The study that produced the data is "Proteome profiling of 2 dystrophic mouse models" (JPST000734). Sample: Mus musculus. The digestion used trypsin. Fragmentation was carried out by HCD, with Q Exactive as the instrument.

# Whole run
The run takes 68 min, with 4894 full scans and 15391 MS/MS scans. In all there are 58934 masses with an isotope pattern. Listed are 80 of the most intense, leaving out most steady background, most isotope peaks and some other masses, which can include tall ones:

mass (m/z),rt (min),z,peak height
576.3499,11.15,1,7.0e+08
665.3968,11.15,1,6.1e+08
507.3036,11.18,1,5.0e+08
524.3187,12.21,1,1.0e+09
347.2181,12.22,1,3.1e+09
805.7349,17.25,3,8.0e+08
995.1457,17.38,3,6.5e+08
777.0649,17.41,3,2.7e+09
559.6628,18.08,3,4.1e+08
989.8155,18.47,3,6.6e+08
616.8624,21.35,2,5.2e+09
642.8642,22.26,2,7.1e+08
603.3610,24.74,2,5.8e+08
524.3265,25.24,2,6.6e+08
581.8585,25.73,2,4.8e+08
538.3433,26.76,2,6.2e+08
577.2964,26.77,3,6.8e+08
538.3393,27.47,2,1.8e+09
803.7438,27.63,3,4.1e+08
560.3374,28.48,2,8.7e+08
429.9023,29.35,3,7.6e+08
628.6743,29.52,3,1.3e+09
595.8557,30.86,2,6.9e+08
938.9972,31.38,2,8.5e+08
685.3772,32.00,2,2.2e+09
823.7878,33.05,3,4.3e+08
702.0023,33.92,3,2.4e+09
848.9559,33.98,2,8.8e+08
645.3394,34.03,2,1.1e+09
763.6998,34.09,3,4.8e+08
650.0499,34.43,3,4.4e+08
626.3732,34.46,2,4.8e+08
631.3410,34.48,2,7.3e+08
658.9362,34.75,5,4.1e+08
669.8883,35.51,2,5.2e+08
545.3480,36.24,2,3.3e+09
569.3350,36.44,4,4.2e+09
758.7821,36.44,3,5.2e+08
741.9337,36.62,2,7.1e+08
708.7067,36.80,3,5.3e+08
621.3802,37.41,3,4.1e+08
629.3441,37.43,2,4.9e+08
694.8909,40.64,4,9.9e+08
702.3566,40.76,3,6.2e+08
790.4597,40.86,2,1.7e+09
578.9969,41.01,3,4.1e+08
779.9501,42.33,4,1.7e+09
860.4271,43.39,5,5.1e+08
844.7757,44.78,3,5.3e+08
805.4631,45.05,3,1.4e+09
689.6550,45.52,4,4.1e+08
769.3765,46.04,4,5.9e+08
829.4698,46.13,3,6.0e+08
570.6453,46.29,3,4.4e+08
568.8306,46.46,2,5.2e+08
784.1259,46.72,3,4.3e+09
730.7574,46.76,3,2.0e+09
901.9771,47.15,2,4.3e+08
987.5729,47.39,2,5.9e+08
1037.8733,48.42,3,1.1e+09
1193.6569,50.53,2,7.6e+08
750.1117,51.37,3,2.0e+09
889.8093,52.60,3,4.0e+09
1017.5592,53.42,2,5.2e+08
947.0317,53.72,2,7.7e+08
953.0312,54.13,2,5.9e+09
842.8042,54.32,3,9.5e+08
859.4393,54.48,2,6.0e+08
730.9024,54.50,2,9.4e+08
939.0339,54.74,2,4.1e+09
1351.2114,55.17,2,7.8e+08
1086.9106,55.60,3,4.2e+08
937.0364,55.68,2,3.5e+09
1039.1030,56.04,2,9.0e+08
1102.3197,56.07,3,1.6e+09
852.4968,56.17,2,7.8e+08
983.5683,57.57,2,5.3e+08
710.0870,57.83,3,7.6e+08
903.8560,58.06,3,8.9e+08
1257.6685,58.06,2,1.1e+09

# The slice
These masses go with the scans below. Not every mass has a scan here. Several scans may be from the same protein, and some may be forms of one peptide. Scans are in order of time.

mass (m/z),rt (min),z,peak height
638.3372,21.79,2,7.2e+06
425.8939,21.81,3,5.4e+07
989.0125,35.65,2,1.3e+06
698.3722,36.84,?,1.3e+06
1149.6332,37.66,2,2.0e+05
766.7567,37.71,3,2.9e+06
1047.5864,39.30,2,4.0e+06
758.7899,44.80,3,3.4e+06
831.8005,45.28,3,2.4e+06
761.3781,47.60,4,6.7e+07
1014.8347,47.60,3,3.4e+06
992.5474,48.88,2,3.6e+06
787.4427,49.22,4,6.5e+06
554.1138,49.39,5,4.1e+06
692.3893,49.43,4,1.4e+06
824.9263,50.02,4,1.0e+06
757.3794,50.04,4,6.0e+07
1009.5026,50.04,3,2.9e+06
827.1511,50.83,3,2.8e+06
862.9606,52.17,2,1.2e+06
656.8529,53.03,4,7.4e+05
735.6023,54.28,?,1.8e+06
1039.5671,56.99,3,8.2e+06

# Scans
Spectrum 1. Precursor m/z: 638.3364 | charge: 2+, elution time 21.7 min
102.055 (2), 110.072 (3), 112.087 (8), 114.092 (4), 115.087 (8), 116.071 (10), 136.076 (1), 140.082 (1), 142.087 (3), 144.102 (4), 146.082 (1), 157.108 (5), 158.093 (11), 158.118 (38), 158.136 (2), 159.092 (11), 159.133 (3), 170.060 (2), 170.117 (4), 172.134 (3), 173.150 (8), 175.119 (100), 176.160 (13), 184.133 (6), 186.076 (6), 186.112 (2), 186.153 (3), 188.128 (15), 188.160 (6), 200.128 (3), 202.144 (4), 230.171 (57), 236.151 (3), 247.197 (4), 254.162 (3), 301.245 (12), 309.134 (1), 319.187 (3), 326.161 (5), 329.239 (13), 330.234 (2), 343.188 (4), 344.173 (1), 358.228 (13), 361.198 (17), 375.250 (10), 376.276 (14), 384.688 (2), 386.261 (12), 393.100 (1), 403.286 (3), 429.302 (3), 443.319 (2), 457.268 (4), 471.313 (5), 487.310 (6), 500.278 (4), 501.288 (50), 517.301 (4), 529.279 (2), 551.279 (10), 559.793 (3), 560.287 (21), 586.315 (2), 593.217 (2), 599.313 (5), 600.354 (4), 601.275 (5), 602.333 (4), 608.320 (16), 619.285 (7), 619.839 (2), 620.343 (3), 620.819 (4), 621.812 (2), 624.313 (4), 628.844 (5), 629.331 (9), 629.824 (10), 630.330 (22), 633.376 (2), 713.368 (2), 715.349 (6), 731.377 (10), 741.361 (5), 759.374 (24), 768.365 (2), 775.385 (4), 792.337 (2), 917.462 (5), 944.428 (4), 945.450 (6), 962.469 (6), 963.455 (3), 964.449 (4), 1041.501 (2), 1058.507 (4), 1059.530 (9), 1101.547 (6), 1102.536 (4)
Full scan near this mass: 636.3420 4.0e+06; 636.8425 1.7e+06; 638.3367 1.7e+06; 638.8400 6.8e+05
Interpreted peaks: 175.119 (y1), 230.171 (cleaved tag), 501.288 (b3), 759.374 (b5), 630.330 (b4), 329.239 (b1), 301.245 (a1), 386.261 (b2), 159.092 (Imm-W), 158.093 (y1-NH3), 629.824 (p-NH3²⁺), 731.377 (a5), 551.279 (b7²⁺), 629.331 (p-H2O²⁺), 112.087 (Imm-R-NH3), 945.450 (b6), 1101.547 (b7), 601.275 (internal EEWR), 917.462 (a6), 157.108 (y1-H2O), 741.361 (b5-H2O), 602.333 (a4), 775.385 (y5), 517.301 (y3), 500.278 (y3-NH3), 102.055 (Imm-E)
Best hit: [+229.1629]-VGDEEWRR 0.98

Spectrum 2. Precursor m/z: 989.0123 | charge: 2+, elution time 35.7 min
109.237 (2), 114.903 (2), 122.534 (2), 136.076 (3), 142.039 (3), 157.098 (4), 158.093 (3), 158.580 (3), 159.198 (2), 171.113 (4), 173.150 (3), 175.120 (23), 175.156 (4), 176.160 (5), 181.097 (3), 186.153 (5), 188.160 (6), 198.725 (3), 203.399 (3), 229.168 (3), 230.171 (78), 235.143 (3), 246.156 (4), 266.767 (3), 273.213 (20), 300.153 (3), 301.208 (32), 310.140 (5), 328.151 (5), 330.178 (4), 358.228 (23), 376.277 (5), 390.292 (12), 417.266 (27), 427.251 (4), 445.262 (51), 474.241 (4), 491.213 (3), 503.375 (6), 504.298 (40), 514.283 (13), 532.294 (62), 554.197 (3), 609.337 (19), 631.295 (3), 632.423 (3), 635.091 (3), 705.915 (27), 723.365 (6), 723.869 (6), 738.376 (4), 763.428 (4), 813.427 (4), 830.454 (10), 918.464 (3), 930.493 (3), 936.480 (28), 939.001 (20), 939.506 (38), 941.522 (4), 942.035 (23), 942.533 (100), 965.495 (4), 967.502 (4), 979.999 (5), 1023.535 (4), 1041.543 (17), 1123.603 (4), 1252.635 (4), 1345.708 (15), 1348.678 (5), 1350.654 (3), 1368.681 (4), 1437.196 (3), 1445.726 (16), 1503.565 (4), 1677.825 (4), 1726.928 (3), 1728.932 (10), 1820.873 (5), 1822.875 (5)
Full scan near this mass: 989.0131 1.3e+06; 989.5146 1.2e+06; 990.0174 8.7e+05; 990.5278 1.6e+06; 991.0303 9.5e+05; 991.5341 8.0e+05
Interpreted peaks: 230.171 (cleaved tag), 532.294 (b4), 445.262 (b3), 504.298 (a4), 301.208 (b1), 936.480 (y8), 417.266 (a3), 175.120 (y1), 358.228 (b2), 273.213 (a1), 609.337 (y5), 1041.543 (b8), 1445.726 (y12), 514.283 (b4-H2O), 723.869 (y12²⁺ isotope), 723.365 (y12²⁺), 310.140 (internal PTE-H2O), 979.999 (p-H2O²⁺), 1348.678 (y11), 328.151 (internal PTE), 813.427 (b7), 1023.535 (b8-H2O), 738.376 (y6), 1368.681 (b11), 330.178 (y3-NH3), 427.251 (b3-H2O), 246.156 (y2), 491.213 (internal PTEY), 136.076 (Imm-Y), 918.464 (y8-H2O), 158.093 (y1-NH3)
Best hit: [+229.1629]-AGSSPPSK[+100.0160]PTEYVTAR 0.90

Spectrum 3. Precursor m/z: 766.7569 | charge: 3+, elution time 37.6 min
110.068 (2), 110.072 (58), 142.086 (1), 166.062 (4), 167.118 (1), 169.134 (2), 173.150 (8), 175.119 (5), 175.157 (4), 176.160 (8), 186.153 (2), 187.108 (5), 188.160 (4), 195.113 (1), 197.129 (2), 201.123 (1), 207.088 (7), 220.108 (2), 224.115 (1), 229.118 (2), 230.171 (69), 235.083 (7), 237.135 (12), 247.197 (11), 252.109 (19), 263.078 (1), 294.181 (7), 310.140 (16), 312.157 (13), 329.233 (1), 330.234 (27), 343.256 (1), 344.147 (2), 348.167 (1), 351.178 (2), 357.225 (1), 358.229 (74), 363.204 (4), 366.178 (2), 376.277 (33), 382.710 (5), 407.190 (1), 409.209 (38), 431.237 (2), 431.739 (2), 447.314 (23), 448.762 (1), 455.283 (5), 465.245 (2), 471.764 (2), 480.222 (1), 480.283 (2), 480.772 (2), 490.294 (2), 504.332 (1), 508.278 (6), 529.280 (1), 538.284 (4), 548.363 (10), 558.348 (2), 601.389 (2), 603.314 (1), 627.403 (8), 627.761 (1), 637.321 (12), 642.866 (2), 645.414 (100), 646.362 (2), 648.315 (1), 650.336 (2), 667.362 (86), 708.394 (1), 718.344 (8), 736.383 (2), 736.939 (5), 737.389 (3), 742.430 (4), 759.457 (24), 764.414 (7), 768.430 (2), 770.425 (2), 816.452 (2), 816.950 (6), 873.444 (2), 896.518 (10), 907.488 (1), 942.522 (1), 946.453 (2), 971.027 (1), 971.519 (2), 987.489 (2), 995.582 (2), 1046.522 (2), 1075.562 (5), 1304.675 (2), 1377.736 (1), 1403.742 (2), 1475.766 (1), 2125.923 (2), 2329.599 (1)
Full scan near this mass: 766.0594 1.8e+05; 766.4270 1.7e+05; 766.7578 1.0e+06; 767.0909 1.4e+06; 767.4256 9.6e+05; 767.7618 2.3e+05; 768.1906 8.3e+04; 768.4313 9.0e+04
Interpreted peaks: 645.414 (y4), 667.362 (b4), 358.229 (b1), 230.171 (cleaved tag), 110.072 (Imm-H), 409.209 (internal DPPV), 376.277 (y1), 330.234 (a1), 759.457 (y5), 447.314 (y2), 252.109 (internal HN), 310.140 (internal PPD), 312.157 (internal PVD), 637.321 (internal PPVDVE), 237.135 (internal VH), 896.518 (y6), 548.363 (y3), 627.403 (y4-H2O), 764.414 (b5), 294.181 (internal PPV), 508.278 (internal PPVDV), 1075.562 (b8), 455.283 (b2), 742.430 (y5-NH3), 816.452 (y13²⁺), 351.178 (internal VHN), 995.582 (y7), 169.134 (internal PV-CO), 366.178 (internal EVH), 197.129 (internal PV), 650.336 (b4-NH3), 229.118 (internal VE), 344.147 (internal DVE), 465.245 (internal VEVH), 480.222 (internal EVHN), 167.118 (internal PP-CO), 971.027 (y16²⁺), 348.167 (internal EVH-H2O), 407.190 (internal PPDP), 195.113 (internal PP), 201.123 (internal VE-CO), 942.522 (b7-H2O), 603.314 (internal PPDPPV), 448.762 (y6²⁺), 224.115 (internal HN-CO)
Best hit: [+229.1629]-QPPDPPVDVEVHNPTAK[+229.1629] 0.99

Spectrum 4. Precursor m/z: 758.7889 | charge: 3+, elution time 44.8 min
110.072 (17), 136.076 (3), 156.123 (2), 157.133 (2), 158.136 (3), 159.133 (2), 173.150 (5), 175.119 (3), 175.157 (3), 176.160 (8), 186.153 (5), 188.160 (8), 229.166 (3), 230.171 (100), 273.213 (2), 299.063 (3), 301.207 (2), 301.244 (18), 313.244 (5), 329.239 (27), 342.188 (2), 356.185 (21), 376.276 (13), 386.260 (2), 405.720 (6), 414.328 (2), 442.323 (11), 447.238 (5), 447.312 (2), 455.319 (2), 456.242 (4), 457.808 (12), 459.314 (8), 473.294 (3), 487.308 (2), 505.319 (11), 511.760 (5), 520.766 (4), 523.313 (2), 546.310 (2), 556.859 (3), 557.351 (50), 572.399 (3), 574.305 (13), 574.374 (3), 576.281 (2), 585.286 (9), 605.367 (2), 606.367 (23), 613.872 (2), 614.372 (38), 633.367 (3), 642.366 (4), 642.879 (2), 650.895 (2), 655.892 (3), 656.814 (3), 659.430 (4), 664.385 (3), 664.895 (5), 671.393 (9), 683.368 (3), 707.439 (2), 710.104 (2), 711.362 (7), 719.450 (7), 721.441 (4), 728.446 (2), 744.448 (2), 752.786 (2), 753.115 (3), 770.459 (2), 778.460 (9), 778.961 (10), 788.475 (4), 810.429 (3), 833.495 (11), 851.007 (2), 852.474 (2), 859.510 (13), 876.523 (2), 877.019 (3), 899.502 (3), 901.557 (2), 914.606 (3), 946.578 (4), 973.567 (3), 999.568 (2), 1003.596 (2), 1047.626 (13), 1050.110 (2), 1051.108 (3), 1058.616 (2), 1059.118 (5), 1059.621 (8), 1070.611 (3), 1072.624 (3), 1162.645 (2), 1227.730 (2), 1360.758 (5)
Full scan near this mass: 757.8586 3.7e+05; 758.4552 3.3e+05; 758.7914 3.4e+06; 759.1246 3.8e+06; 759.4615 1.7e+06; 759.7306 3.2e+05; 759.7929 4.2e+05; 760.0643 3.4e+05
Interpreted peaks: 230.171 (cleaved tag), 557.351 (b3), 614.372 (b7²⁺), 329.239 (b1), 606.367 (y3), 301.244 (a1), 1047.626 (y7), 859.510 (y11²⁺), 457.808 (b4²⁺), 442.323 (b2), 505.319 (y2), 833.495 (y5), 778.961 (b10²⁺ isotope), 778.460 (b10²⁺), 671.393 (internal DK[+229.1629]PT), 459.314 (internal TK[+229.1629]), 719.450 (y4), 664.895 (b8²⁺), 1360.758 (y10), 946.578 (y6), 721.441 (b9²⁺), 973.567 (y13²⁺), 655.892 (b8-H2O²⁺), 572.399 (internal ITK[+229.1629]), 556.859 (b6²⁺), 753.115 (p-NH3³⁺), 914.606 (b4), 473.294 (internal DK[+229.1629]), 877.019 (b12-NH3²⁺), 455.319 (internal K[+229.1629]P), 1227.730 (b7), 605.367 (b7-H2O²⁺), 752.786 (p-H2O³⁺), 414.328 (a2), 487.308 (y2-H2O), 876.523 (b12-H2O²⁺), 1162.645 (y8)
Best hit: [+229.1629]-VIDK[+229.1629]PTDTLNITK[+229.1629]E 0.99

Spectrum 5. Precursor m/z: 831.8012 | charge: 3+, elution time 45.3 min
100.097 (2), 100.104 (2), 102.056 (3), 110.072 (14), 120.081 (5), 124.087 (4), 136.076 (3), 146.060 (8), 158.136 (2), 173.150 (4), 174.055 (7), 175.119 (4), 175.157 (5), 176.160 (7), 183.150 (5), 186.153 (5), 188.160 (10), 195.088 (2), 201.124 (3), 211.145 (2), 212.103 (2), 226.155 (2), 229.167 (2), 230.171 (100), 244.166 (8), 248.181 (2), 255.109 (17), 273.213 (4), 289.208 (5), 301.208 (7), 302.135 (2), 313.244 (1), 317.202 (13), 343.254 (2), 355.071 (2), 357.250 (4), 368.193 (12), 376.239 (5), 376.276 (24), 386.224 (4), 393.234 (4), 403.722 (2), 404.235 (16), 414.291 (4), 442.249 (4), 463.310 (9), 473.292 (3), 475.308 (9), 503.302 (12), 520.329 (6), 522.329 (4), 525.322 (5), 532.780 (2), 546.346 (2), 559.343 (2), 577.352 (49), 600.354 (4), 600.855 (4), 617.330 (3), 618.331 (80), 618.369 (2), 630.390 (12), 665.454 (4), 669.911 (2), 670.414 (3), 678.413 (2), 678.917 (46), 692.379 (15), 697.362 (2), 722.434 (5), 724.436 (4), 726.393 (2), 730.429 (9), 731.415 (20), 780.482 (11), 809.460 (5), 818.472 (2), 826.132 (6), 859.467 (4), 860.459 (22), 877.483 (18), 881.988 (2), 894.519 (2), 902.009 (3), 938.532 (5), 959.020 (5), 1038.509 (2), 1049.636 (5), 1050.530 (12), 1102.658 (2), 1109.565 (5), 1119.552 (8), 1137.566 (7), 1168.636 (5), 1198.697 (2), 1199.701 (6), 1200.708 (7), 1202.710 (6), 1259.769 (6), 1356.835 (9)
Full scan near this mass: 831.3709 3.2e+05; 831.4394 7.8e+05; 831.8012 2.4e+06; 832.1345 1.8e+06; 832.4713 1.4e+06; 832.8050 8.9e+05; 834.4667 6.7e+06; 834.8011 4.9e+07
Interpreted peaks: 230.171 (cleaved tag), 618.331 (b4), 577.352 (y4), 678.917 (y9²⁺), 376.276 (y1), 860.459 (b6), 731.415 (b5), 404.235 (b2), 692.379 (y5), 317.202 (b1), 503.302 (b3), 630.390 (y8²⁺), 1050.530 (b7), 780.482 (internal PPLK[+229.1629]D), 463.310 (y2), 1356.835 (y9), 475.308 (a3), 1119.552 (b8-H2O), 1137.566 (b8), 826.132 (p-NH3³⁺), 520.329 (y3), 1259.769 (y8), 376.239 (a2), 1109.565 (a8), 938.532 (y13²⁺), 959.020 (b13²⁺), 289.208 (a1), 525.322 (y6²⁺), 1049.636 (y6), 722.434 (y10²⁺), 183.150 (internal PL-CO), 386.224 (b2-H2O), 665.454 (internal PPLK[+229.1629]), 473.292 (internal K[+229.1629]D), 102.056 (Imm-E), 211.145 (internal PL), 669.911 (y9-H2O²⁺), 881.988 (y12²⁺), 559.343 (y4-H2O), 302.135 (internal SVD)
Best hit: [+229.1629]-SSVDLEW[+3.9949]SPPLK[+229.1629]DGGSK[+229.1629] 0.90

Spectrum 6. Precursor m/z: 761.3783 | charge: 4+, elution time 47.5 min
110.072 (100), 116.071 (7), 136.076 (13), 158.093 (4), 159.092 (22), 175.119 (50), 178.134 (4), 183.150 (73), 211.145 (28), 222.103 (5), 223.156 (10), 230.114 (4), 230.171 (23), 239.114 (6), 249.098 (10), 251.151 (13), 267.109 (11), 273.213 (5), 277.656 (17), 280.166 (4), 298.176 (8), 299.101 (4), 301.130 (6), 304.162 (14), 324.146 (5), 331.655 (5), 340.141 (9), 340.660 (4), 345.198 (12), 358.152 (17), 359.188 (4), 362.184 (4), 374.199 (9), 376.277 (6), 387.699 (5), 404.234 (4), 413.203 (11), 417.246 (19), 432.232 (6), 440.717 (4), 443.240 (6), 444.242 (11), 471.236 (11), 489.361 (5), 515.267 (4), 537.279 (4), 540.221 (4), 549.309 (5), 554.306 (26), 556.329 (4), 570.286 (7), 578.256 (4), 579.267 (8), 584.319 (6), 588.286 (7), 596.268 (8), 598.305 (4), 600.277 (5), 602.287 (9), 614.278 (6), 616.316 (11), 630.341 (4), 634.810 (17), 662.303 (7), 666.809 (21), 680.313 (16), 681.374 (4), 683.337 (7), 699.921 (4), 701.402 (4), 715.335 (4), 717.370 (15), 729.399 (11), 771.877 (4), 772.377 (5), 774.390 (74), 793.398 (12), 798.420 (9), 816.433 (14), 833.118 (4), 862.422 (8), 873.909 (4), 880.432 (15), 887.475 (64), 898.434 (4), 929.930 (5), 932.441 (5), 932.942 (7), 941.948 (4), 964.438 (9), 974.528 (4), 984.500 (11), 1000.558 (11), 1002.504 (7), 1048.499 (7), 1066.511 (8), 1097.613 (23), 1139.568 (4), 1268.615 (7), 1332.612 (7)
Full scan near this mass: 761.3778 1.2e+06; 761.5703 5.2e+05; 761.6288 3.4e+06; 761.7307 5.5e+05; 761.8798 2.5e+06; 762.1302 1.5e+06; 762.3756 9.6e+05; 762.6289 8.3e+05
Interpreted peaks: 110.072 (Imm-H), 774.390 (y6), 183.150 (internal PL-CO), 887.475 (y7), 175.119 (y1), 211.145 (internal PL), 554.306 (y4), 230.171 (cleaved tag), 1097.613 (y9), 159.092 (Imm-W), 666.809 (b9²⁺), 417.246 (y3), 358.152 (internal GYH), 277.656 (y4²⁺), 680.313 (b4), 880.432 (b6), 717.370 (y5), 816.433 (b6-CH4SO), 304.162 (y2), 251.151 (internal HI), 136.076 (Imm-Y), 345.198 (b1), 793.398 (b5), 267.109 (internal HE), 413.203 (internal PLSD), 444.242 (y7²⁺), 729.399 (b5-CH4SO), 1000.558 (y8), 471.236 (internal LGYH), 616.316 (b4-CH4SO), 223.156 (internal HI-CO), 249.098 (internal HE-H2O), 964.438 (b16-H2O²⁺), 602.287 (b8²⁺), 798.420 (y15-H2O²⁺), 1066.511 (b7), 298.176 (internal PLS), 579.267 (b3), 862.422 (b6-H2O), 1332.612 (b9), 1048.499 (b7-H2O), 1268.615 (b9-CH4SO), 662.303 (b4-H2O), 301.130 (internal YH), 239.114 (internal HE-CO), 432.232 (b2), 584.319 (y10-NH3²⁺), 387.699 (y6²⁺), 772.377 (b11²⁺ isotope), 929.930 (b15²⁺), 324.146 (internal WH), 549.309 (y9²⁺), 771.877 (b11²⁺), 537.279 (y4-NH3), 540.221 (internal SWHE), 515.267 (b3-CH4SO), 404.234 (a2), 1139.568 (b8-CH4SO), 158.093 (y1-NH3), 359.188 (y5²⁺), 280.166 (internal PLS-H2O), 715.335 (b10²⁺), 681.374 (internal PILGYH)
Best hit: [+229.1629]-DSM[+15.9949]TISWHEPLSDGGSPILGYHIER 0.99

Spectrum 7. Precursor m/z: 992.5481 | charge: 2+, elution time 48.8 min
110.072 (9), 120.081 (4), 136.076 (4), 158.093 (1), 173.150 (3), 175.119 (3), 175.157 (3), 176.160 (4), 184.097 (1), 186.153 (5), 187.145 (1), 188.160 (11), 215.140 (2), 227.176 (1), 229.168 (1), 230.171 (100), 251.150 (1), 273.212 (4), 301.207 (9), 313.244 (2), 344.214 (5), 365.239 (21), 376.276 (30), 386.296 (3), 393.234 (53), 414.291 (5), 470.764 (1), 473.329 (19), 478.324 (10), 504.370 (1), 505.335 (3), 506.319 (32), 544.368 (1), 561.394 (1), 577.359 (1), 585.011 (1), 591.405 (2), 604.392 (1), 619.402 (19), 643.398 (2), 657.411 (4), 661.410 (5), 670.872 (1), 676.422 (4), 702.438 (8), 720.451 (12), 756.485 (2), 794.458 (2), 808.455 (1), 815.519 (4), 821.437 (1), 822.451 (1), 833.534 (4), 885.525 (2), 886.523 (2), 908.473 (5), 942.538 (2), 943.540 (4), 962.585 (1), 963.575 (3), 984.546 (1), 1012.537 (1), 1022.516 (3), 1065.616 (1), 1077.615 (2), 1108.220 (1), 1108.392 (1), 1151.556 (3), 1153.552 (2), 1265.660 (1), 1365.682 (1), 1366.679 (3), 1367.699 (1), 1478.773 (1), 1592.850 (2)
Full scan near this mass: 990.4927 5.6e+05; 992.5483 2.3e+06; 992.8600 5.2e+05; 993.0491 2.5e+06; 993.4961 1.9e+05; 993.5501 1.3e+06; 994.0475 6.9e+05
Interpreted peaks: 230.171 (cleaved tag), 393.234 (b1), 506.319 (b2), 376.276 (y1), 365.239 (a1), 619.402 (b3), 720.451 (b4), 478.324 (a2), 702.438 (b4-H2O), 661.410 (y3), 908.473 (y5), 815.519 (b5-H2O), 833.534 (b5), 136.076 (Imm-Y), 1151.556 (y7), 1022.516 (y6), 591.405 (a3), 643.398 (y3-H2O), 215.140 (internal LT), 187.145 (internal LT-CO), 1365.682 (y9), 1478.773 (y10), 821.437 (y4), 227.176 (internal IL), 962.585 (b6), 604.392 (y2)
Best hit: [+229.1629]-YILTLENSC[+57.0215]GK[+100.0160]K[+229.1629] 0.90

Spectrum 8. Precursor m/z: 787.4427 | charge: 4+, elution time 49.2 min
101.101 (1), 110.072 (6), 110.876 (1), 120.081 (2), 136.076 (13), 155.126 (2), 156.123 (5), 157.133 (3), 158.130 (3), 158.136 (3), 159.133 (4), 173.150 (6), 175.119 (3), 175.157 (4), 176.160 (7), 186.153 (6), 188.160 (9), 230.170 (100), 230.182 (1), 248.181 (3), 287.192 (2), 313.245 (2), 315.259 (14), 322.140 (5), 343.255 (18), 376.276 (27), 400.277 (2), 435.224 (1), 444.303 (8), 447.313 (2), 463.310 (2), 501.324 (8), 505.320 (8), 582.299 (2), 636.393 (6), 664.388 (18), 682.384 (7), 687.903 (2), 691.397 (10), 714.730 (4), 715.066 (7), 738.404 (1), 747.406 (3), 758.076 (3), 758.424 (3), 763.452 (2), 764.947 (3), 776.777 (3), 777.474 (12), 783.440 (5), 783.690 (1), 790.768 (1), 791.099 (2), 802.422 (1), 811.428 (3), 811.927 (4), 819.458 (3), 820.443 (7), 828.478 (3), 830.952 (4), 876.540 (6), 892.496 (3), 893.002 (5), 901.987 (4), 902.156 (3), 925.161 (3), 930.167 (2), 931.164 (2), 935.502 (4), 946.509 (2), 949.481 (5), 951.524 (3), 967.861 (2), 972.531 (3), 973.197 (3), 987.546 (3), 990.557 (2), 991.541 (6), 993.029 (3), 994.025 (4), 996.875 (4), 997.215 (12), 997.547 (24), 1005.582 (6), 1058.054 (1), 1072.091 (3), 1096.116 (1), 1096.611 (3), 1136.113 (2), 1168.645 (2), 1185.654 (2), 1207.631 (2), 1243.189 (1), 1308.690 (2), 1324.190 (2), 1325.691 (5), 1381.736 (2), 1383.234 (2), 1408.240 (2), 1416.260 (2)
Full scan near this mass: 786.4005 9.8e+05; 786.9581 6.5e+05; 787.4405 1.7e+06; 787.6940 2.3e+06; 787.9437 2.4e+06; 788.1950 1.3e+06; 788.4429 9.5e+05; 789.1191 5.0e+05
Interpreted peaks: 230.170 (cleaved tag), 376.276 (y1), 664.388 (b4), 343.255 (b1), 315.259 (a1), 136.076 (Imm-Y), 777.474 (b5), 691.397 (y3), 444.303 (b2), 501.324 (b3), 505.320 (y2), 682.384 (y7²⁺), 820.443 (y4), 715.066 (y11³⁺ isotope), 876.540 (b6), 1005.582 (b7), 636.393 (a4), 949.481 (y5), 322.140 (internal TGY), 893.002 (b11²⁺ isotope), 714.730 (y11³⁺), 935.502 (y17³⁺), 811.927 (y9²⁺ isotope), 811.428 (y9²⁺), 819.458 (b15³⁺), 892.496 (b11²⁺), 1185.654 (y13²⁺), 763.452 (b9²⁺), 791.099 (y13³⁺ isotope), 1136.113 (y12²⁺), 1168.645 (b8), 435.224 (internal TGYI), 802.422 (y4-H2O), 790.768 (y13³⁺)
Best hit: [+229.1629]-ITGYIVEYK[+229.1629]EEGK[+229.1629]EEWEK[+229.1629] 0.99

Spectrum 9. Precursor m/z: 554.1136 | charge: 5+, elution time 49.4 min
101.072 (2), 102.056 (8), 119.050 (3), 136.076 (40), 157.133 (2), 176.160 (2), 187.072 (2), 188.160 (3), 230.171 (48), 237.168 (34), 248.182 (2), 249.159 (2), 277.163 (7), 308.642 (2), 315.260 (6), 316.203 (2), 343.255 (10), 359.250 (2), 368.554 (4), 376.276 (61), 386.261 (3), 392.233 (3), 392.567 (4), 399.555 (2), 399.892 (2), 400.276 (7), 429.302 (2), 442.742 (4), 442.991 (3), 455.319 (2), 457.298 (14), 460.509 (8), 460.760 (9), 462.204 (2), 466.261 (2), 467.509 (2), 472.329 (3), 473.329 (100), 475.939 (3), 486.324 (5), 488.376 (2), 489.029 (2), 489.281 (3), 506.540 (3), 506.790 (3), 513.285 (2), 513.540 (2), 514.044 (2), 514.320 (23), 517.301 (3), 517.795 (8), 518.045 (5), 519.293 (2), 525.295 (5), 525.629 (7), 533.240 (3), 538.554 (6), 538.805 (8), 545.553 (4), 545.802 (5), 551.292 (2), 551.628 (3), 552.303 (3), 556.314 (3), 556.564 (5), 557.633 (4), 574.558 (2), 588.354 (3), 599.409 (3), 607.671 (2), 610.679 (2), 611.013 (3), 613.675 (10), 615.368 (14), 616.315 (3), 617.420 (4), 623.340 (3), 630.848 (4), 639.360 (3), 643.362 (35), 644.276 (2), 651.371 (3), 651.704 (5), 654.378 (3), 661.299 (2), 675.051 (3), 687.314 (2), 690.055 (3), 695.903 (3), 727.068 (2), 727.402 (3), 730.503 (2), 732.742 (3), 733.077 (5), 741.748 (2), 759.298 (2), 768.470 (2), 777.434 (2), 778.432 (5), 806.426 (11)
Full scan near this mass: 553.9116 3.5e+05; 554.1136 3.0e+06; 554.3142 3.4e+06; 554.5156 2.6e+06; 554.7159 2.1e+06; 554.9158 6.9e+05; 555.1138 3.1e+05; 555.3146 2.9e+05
Interpreted peaks: 473.329 (y2), 376.276 (y1), 230.171 (cleaved tag), 136.076 (Imm-Y), 643.362 (b5), 237.168 (y2²⁺), 514.320 (b4), 457.298 (b3), 615.368 (a5), 806.426 (b6), 343.255 (b1), 102.056 (Imm-E), 400.276 (b2), 315.260 (a1), 486.324 (a4), 778.432 (a6), 654.378 (y13³⁺), 588.354 (y3), 187.072 (internal GE), 359.250 (y1-NH3), 101.072 (Imm-Q), 429.302 (a3), 455.319 (y2-H2O)
Best hit: [+229.1629]-IGGGEYIELK[+229.1629]NPVIAQDPK[+229.1629] with a calcium ion in place of two protons (+37.947 Da) (unlocalised) 0.90

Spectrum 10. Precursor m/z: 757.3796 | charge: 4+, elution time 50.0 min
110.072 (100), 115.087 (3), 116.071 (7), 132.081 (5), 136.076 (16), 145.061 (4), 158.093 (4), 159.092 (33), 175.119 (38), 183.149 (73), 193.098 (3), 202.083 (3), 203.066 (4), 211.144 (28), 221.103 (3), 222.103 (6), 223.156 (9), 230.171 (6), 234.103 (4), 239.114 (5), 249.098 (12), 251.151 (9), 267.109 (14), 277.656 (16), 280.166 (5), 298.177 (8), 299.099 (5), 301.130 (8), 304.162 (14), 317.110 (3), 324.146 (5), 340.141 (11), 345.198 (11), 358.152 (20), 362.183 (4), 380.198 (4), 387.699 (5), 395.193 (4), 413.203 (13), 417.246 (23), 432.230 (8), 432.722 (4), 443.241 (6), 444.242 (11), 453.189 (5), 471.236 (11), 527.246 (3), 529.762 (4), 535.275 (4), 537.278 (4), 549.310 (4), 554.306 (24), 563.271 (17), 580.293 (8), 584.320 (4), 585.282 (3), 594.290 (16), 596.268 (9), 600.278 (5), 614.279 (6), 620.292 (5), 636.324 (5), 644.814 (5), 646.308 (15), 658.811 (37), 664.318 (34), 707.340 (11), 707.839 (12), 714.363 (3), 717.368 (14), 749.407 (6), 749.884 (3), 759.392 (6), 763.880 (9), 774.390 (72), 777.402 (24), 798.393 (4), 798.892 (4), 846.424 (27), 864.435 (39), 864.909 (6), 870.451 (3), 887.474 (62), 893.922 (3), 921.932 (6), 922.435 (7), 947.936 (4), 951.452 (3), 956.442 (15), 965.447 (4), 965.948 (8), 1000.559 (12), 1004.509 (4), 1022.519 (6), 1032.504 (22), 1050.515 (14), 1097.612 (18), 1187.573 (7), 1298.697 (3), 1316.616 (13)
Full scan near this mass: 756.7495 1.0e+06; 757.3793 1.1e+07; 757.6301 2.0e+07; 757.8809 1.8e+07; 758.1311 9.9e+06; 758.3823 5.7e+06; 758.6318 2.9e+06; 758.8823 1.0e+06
Compared with scan 6, the neutral mass is about 15.99 Da lighter. Recurring here: scan 6's y5, y6, y6²⁺, y7, y7²⁺, y8, y9 and y9²⁺. Moved by the same mass: scan 6's b3 to 563.271, b4 to 664.318, b5 to 777.402, b6 to 864.435, b7 to 1050.515.
Interpreted peaks: 110.072 (Imm-H), 183.149 (internal PL-CO), 774.390 (y6), 887.474 (y7), 864.435 (b6), 175.119 (y1), 658.811 (b9²⁺), 664.318 (b4), 159.092 (Imm-W), 211.144 (internal PL), 846.424 (b6-H2O), 777.402 (b5), 554.306 (y4), 417.246 (y3), 1032.504 (b7-H2O), 358.152 (internal GYH), 1097.612 (y9), 563.271 (b3), 594.290 (b8²⁺), 277.656 (y4²⁺), 136.076 (Imm-Y), 646.308 (b4-H2O), 956.442 (b16-H2O²⁺), 267.109 (internal HE), 717.368 (y5), 1050.515 (b7), 304.162 (y2), 413.203 (internal PLSD), 1316.616 (b9), 707.839 (b10²⁺ isotope), 249.098 (internal HE-H2O), 1000.559 (y8), 471.236 (internal LGYH), 444.242 (y7²⁺), 707.340 (b10²⁺), 345.198 (b1), 763.880 (b11²⁺), 223.156 (internal HI-CO), 251.151 (internal HI), 965.948 (b16²⁺ isotope), 432.230 (b2), 301.130 (internal YH), 298.177 (internal PLS), 922.435 (b15²⁺ isotope), 1187.573 (b8), 759.392 (b5-H2O), 1022.519 (a7), 864.909 (b13²⁺), 230.171 (cleaved tag), 921.932 (b15²⁺), 749.407 (a5), 387.699 (y6²⁺), 324.146 (internal WH), 636.324 (a4), 280.166 (internal PLS-H2O), 453.189 (internal WHE), 239.114 (internal HE-CO), 537.278 (y4-NH3), 203.066 (internal SD), 965.447 (b16²⁺), 549.310 (y9²⁺), 145.061 (internal GS), 798.892 (b12-H2O²⁺ isotope), 158.093 (y1-NH3), 798.393 (b12-H2O²⁺), 535.275 (a3), 870.451 (y7-NH3), 1298.697 (y12), 585.282 (b8-H2O²⁺), 317.110 (internal SDGG), 527.246 (internal PLSDGG), 202.083 (internal GGS)
Best hit: [+229.1629]-DSMTISWHEPLSDGGSPILGYHIER 0.99

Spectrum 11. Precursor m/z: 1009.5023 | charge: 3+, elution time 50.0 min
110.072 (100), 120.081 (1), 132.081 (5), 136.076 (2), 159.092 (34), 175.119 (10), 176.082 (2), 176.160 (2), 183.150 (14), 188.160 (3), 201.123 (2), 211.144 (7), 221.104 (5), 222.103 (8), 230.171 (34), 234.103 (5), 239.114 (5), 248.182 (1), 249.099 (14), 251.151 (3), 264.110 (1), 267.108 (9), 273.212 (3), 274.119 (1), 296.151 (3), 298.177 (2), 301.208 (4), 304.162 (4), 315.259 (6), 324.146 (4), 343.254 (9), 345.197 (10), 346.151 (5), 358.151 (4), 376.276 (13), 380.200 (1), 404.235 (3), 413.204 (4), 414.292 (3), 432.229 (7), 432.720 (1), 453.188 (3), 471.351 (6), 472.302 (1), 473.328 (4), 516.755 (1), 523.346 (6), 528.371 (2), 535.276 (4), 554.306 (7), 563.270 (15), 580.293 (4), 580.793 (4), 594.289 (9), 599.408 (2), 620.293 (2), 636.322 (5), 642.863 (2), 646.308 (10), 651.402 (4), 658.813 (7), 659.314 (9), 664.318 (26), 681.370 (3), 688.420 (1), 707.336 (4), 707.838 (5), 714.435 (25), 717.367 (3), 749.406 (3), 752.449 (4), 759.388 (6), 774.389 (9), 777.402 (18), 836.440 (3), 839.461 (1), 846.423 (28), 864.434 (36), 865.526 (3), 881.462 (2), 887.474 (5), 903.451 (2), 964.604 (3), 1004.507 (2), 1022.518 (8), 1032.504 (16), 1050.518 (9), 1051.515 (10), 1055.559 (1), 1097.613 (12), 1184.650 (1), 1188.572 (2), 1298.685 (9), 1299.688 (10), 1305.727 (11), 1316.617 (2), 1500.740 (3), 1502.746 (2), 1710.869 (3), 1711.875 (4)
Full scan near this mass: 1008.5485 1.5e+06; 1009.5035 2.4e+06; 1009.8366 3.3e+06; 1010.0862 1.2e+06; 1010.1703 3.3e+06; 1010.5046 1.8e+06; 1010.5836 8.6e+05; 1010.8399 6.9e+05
Same neutral mass as scan 10, at another charge and at about the same time. The peaks in common include that scan's y1, y2, y4, y5, y6, y7, y9 and y12.
Interpreted peaks: 110.072 (Imm-H), 864.434 (b6), 230.171 (cleaved tag), 159.092 (Imm-W), 846.423 (b6-H2O), 664.318 (b4), 777.402 (b5), 1032.504 (b7-H2O), 563.270 (b3), 249.099 (internal HE-H2O), 183.150 (internal PL-CO), 1097.613 (y9), 1051.515 (b7 isotope), 345.197 (b1), 1299.688 (y12 isotope), 175.119 (y1), 646.308 (b4-H2O), 1050.518 (b7), 774.389 (y6), 1298.685 (y12), 659.314 (b9²⁺ isotope), 267.108 (internal HE), 594.289 (b8²⁺), 1022.518 (a7), 432.229 (b2), 211.144 (internal PL), 658.813 (b9²⁺), 554.306 (y4), 759.388 (b5-H2O), 636.322 (a4), 887.474 (y7), 707.838 (b10²⁺ isotope), 239.114 (internal HE-CO), 324.146 (internal WH), 1711.875 (y16 isotope), 413.204 (internal PLSD), 535.276 (a3), 707.336 (b10²⁺), 304.162 (y2), 358.151 (internal GYH), 749.406 (a5), 1710.869 (y16), 717.367 (y5), 836.440 (a6), 453.188 (internal WHE), 251.151 (internal HI), 296.151 (internal WH-CO), 404.235 (a2), 1500.740 (y14), 681.370 (internal PILGYH), 298.177 (internal PLS), 1316.617 (b9), 136.076 (Imm-Y), 201.123 (internal IS), 1184.650 (y10), 274.119 (internal SW)
Best hit: [+229.1629]-DSMTISWHEPLSDGGSPILGYHIER 0.99

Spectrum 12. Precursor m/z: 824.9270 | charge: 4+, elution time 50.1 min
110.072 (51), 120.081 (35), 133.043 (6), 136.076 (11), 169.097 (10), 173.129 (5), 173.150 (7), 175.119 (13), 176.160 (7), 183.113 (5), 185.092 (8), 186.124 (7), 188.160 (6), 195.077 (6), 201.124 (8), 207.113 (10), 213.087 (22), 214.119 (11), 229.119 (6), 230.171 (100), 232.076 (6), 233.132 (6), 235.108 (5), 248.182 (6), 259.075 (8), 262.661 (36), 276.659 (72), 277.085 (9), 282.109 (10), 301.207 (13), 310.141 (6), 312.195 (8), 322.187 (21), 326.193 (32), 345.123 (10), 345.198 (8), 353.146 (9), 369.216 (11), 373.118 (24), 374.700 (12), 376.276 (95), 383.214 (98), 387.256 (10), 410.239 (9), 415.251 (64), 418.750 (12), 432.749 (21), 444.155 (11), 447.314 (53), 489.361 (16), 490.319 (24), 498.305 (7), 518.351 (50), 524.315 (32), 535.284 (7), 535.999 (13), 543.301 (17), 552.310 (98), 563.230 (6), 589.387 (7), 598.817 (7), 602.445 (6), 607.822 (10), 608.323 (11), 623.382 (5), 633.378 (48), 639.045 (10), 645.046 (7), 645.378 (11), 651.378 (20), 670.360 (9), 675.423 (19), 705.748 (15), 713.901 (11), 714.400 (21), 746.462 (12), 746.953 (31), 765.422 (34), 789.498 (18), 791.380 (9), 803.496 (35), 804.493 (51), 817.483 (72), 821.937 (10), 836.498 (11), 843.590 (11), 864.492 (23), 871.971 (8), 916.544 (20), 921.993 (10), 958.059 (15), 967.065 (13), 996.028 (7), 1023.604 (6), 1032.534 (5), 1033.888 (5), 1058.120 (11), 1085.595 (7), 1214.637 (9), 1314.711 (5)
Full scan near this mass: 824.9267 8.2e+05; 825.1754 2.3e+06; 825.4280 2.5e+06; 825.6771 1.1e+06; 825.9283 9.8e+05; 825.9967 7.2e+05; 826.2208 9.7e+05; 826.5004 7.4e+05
Interpreted peaks: 230.171 (cleaved tag), 383.214 (b5²⁺), 552.310 (b3), 276.659 (b3²⁺), 415.251 (b2), 110.072 (Imm-H), 120.081 (Imm-F), 765.422 (b5), 524.315 (a3), 326.193 (b4²⁺), 373.118 (internal PDC[+57.0215]), 864.492 (b6), 213.087 (internal PD), 432.749 (b6²⁺), 322.187 (y2), 651.378 (b4), 543.301 (y7²⁺), 301.207 (b1), 175.119 (y1), 374.700 (b5-NH3²⁺), 608.323 (y8²⁺ isotope), 136.076 (Imm-Y), 836.498 (a6), 444.155 (internal PDC[+57.0215]A), 713.901 (y10²⁺), 214.119 (internal VN), 821.937 (y12²⁺), 921.993 (y14²⁺), 607.822 (y8²⁺), 387.256 (a2), 410.239 (internal VNVP), 1214.637 (y8), 185.092 (internal PD-CO), 201.124 (internal TV), 535.284 (b3-NH3), 1085.595 (y7), 598.817 (y8-H2O²⁺), 186.124 (internal VN-CO), 232.076 (internal C[+57.0215]A), 133.043 (Imm-C(cam)), 229.119 (internal DL), 623.382 (a4), 173.129 (internal TV-CO), 183.113 (internal TV-H2O)
Best hit: [+229.1629]-ANHVNVPDC[+57.0215]AFTVTDLVEGGK[+229.1629]YEFR 0.99

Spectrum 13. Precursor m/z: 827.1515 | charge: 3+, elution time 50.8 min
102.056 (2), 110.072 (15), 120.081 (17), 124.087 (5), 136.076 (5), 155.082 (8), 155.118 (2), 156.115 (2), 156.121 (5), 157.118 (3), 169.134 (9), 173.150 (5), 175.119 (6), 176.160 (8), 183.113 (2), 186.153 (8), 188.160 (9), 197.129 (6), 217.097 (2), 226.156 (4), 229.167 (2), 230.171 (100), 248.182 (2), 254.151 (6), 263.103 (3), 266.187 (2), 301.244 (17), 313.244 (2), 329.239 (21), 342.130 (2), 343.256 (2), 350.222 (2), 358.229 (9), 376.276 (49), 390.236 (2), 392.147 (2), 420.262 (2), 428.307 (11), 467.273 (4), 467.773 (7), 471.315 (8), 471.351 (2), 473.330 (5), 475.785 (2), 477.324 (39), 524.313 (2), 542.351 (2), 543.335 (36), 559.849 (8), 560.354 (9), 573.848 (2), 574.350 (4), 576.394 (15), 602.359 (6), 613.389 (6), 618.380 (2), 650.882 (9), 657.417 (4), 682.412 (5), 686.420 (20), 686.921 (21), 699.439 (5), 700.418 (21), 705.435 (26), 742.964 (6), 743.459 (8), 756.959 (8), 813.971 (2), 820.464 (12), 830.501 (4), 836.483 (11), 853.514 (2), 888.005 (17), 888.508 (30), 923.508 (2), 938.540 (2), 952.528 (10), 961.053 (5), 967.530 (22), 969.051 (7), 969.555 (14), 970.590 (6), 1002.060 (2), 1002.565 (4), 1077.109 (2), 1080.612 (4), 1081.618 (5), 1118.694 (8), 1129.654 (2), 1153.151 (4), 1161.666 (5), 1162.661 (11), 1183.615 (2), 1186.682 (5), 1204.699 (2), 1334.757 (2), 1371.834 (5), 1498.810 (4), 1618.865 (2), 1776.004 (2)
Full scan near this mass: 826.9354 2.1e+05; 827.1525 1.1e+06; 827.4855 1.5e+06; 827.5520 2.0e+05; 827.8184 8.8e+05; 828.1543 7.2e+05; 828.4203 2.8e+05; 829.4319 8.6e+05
Interpreted peaks: 230.171 (cleaved tag), 376.276 (y1), 477.324 (y2), 543.335 (b3), 888.508 (b15²⁺ isotope), 705.435 (y4), 967.530 (y6), 329.239 (b1), 700.418 (b12²⁺), 301.244 (a1), 120.081 (Imm-F), 888.005 (b15²⁺), 576.394 (y3), 969.555 (y16²⁺ isotope), 820.464 (y5), 1162.661 (y8-NH3), 836.483 (b6-NH3), 428.307 (b2), 952.528 (b16²⁺), 650.882 (b11²⁺), 169.134 (internal PV-CO), 155.082 (internal PG), 756.959 (b13²⁺), 969.051 (y16²⁺), 602.359 (b10²⁺), 197.129 (internal PV), 254.151 (internal PVG), 1161.666 (y8-H2O), 1081.618 (y7 isotope), 1186.682 (b10-NH3), 699.439 (b4), 682.412 (b4-NH3), 1080.612 (y7), 1002.565 (b17²⁺ isotope), 830.501 (b14²⁺), 467.273 (b7-NH3²⁺), 263.103 (internal FD), 813.971 (y13²⁺), 392.147 (internal FDE), 853.514 (b6), 475.785 (b7²⁺), 102.056 (Imm-E), 390.236 (b5-NH3²⁺), 524.313 (b8²⁺), 573.848 (b9²⁺), 350.222 (b4²⁺), 1002.060 (b17²⁺), 1129.654 (b9-NH3)
Best hit: [+229.1629]-VVDRPGPPVGPVIFDEVTK[+229.1629] 0.99

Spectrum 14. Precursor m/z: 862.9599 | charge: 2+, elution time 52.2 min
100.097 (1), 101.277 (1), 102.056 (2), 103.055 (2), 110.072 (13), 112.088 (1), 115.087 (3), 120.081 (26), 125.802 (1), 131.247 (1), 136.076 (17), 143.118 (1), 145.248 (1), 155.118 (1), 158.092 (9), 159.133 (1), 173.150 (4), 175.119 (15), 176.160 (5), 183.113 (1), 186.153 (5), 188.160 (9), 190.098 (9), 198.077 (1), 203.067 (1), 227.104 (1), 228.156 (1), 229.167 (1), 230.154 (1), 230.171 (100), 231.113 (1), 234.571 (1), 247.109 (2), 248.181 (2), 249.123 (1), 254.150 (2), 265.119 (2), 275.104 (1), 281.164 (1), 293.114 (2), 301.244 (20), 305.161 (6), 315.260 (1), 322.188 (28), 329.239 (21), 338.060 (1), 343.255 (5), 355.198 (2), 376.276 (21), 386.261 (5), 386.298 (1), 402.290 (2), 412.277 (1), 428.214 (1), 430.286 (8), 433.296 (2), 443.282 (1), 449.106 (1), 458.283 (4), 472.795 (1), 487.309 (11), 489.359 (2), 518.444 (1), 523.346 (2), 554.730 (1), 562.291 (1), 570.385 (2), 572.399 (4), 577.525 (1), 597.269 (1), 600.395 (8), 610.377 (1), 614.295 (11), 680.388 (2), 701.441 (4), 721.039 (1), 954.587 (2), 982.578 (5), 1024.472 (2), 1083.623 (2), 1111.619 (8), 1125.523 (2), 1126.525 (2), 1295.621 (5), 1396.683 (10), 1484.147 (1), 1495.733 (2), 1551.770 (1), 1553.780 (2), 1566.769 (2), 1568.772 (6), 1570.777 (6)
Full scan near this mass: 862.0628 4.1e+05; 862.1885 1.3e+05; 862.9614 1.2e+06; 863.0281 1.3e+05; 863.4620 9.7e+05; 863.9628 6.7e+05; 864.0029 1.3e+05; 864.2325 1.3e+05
Interpreted peaks: 230.171 (cleaved tag), 322.188 (y2), 120.081 (Imm-F), 329.239 (b1), 301.244 (a1), 136.076 (Imm-Y), 175.119 (y1), 614.295 (y4), 487.309 (b3), 1396.683 (y12), 158.092 (y1-NH3), 600.395 (b4), 430.286 (b2), 1111.619 (b9), 305.161 (y2-NH3), 982.578 (b8), 1295.621 (y11), 572.399 (a4), 701.441 (b5), 293.114 (internal EY), 265.119 (internal EY-CO), 954.587 (a8), 1024.472 (y8), 402.290 (a2), 102.056 (Imm-E), 1125.523 (y9), 1126.525 (y9 isotope), 1083.623 (a9), 412.277 (b2-H2O), 597.269 (y4-NH3), 275.104 (internal EY-H2O), 112.088 (Imm-R-NH3)
Best hit: [+229.1629]-VTGLTE[-18.0106]GLEYEFR 0.80

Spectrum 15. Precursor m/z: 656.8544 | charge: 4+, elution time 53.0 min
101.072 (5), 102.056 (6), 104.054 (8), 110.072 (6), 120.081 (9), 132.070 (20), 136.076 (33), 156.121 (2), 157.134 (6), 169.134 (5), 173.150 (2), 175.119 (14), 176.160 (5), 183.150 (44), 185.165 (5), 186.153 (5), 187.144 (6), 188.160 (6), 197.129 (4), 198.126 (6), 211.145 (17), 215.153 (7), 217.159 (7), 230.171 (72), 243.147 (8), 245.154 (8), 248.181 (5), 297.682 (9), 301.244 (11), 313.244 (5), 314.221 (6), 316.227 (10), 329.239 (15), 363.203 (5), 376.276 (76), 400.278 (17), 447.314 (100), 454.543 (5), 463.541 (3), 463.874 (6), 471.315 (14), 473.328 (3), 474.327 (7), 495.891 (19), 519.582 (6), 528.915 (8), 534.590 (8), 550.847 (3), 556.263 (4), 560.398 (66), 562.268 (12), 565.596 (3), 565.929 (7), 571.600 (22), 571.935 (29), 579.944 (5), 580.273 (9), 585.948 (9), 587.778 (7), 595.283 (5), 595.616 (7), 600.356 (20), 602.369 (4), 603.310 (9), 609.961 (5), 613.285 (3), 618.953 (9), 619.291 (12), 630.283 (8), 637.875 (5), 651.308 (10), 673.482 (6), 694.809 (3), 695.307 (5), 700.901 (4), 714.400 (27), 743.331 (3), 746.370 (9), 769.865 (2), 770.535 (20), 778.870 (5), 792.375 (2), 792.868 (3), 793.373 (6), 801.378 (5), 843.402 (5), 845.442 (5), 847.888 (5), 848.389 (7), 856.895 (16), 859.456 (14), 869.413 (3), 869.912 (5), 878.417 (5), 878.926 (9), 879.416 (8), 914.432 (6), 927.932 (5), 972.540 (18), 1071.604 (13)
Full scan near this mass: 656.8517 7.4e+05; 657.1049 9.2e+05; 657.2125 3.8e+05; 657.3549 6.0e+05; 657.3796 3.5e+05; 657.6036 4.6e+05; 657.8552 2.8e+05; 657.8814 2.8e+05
Interpreted peaks: 447.314 (y2), 376.276 (y1), 230.171 (cleaved tag), 560.398 (y3), 136.076 (Imm-Y), 714.400 (b5), 600.356 (b4), 770.535 (y5), 400.278 (b2), 329.239 (b1), 471.315 (b3), 301.244 (a1), 104.054 (Imm-M), 102.056 (Imm-E), 673.482 (y4), 845.442 (b6), 101.072 (Imm-Q)
Best hit: [+229.1629]-VAAENMYGVGEPVQAAPIIAK[+229.1629] with a potassium ion in place of a proton (+37.956 Da); the site is not settled 0.90

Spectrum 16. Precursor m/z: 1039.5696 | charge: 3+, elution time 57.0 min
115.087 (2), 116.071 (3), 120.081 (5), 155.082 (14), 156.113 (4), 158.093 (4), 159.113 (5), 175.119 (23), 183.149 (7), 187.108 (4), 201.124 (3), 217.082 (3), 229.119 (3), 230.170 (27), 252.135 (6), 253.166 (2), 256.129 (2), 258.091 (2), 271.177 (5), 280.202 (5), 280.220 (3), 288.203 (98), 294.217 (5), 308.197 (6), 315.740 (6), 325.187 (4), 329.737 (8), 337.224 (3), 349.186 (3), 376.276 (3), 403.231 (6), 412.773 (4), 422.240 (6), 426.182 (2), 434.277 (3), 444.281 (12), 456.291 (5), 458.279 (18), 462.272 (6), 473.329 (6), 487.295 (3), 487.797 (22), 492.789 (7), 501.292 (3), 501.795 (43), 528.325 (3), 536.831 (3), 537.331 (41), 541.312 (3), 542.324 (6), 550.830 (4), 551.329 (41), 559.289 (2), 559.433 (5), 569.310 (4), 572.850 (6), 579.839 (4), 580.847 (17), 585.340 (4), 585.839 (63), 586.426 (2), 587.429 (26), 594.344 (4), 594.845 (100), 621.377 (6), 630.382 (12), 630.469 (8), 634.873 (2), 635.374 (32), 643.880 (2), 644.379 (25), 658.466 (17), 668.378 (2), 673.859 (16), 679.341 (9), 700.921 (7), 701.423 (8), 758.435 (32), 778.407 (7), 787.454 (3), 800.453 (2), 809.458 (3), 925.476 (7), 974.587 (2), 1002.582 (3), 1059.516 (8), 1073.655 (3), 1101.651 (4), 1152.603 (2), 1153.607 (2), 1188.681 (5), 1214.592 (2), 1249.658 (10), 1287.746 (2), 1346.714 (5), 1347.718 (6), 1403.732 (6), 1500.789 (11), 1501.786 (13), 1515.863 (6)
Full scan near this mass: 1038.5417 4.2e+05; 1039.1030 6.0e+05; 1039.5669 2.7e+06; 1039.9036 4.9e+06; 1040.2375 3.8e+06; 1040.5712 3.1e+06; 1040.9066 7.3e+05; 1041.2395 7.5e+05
Interpreted peaks: 594.845 (b7²⁺), 288.203 (y2), 585.839 (b7-H2O²⁺), 501.795 (b5²⁺), 551.329 (b6²⁺), 758.435 (b10²⁺), 635.374 (b8-H2O²⁺), 230.170 (cleaved tag), 587.429 (b1), 644.379 (b8²⁺), 175.119 (y1), 458.279 (b4²⁺), 658.466 (b2), 673.859 (y11²⁺), 155.082 (internal PG), 1501.786 (y13 isotope), 1500.789 (y13), 1249.658 (y10), 679.341 (y5), 630.469 (a2), 701.423 (b9²⁺ isotope), 329.737 (b2²⁺), 925.476 (y7), 700.921 (b9²⁺), 778.407 (y6), 492.789 (b5-H2O²⁺), 252.135 (internal PGP), 1403.732 (y12), 1347.718 (y11 isotope), 1515.863 (b10), 542.324 (b6-H2O²⁺), 308.197 (internal PPI), 422.240 (internal PPIN), 462.272 (internal PGPPI), 403.231 (y3), 271.177 (y2-NH3), 1346.714 (y11), 120.081 (Imm-F), 1188.681 (b7), 294.217 (b1²⁺), 559.433 (a1), 159.113 (internal SV-CO), 1101.651 (b6), 325.187 (internal PIN), 569.310 (internal PPINF), 158.093 (y1-NH3), 187.108 (internal SV), 229.119 (internal LD), 349.186 (internal PGPP), 1002.582 (b5), 1073.655 (a6), 201.124 (internal LD-CO), 217.082 (internal DT), 1153.607 (y9 isotope), 668.378 (internal PPINFV), 974.587 (a5), 1152.603 (y9), 258.091 (internal PC[+57.0215]), 1287.746 (b8), 256.129 (internal TPG)
Best hit: [+229.1629]-K[+229.1629]APC[+57.0215]SVSVLDTPGPPINFVFEDIR 0.99

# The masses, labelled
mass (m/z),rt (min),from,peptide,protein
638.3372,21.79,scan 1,[+229.1629]-VGDEEWRR,Ttn
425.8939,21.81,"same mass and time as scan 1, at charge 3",[+229.1629]-VGDEEWRR,Ttn
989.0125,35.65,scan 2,[+229.1629]-AGSSPPSK[+100.0160]PTEYVTAR,Ttn
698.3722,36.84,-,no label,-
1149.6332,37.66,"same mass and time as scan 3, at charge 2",[+229.1629]-QPPDPPVDVEVHNPTAK[+229.1629],Ttn
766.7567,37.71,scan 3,[+229.1629]-QPPDPPVDVEVHNPTAK[+229.1629],Ttn
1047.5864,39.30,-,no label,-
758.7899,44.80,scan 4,[+229.1629]-VIDK[+229.1629]PTDTLNITK[+229.1629]E,Ttn
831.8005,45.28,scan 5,[+229.1629]-SSVDLEW[+3.9949]SPPLK[+229.1629]DGGSK[+229.1629],Ttn
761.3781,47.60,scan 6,[+229.1629]-DSM[+15.9949]TISWHEPLSDGGSPILGYHIER,Ttn
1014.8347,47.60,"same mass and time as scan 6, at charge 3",[+229.1629]-DSM[+15.9949]TISWHEPLSDGGSPILGYHIER,Ttn
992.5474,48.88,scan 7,[+229.1629]-YILTLENSC[+57.0215]GK[+100.0160]K[+229.1629],Ttn
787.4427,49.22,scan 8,[+229.1629]-ITGYIVEYK[+229.1629]EEGK[+229.1629]EEWEK[+229.1629],Ttn
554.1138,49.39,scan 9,[+229.1629]-IGGGEYIELK[+229.1629]NPVIAQDPK[+229.1629] with a calcium ion in place of two protons (+37.947 Da); the site is not settled,Ttn
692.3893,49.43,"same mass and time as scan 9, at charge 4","[+229.1629]-IGGGEYIELK[+229.1629]NPVIAQDPK[+229.1629] and a calcium ion in place of two protons (+37.947 Da), position not fixed by the fragments",Ttn
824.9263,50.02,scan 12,[+229.1629]-ANHVNVPDC[+57.0215]AFTVTDLVEGGK[+229.1629]YEFR,Ttn
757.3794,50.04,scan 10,[+229.1629]-DSMTISWHEPLSDGGSPILGYHIER,Ttn
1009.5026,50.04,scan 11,[+229.1629]-DSMTISWHEPLSDGGSPILGYHIER,Ttn
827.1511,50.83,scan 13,[+229.1629]-VVDRPGPPVGPVIFDEVTK[+229.1629],Ttn
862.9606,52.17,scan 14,[+229.1629]-VTGLTE[-18.0106]GLEYEFR (uncertain),"Ttn, if the peptide is right"
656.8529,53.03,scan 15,"[+229.1629]-VAAENMYGVGEPVQAAPIIAK[+229.1629], carrying a potassium ion in place of a proton (+37.956 Da) at an undetermined site",Ttn
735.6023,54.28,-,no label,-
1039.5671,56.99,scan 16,[+229.1629]-K[+229.1629]APC[+57.0215]SVSVLDTPGPPINFVFEDIR,Ttn

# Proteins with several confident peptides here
- Scans 1, 2, 3, 4, 5, 6, 7, 8, 9, 10, 11, 12, 13, 15 and 16: 13 peptides of Titin (Ttn, A2ASS6). These scans cover residues 15646-15666, 16348-16383, 16580-16603, 17227-17240, 18224-18258, 18697-18715, 18943-18950, 20961-20976, 21553-21564, 22112-22136 and 23062-23086 of its 35213 residues. Scan 14 may belong here too.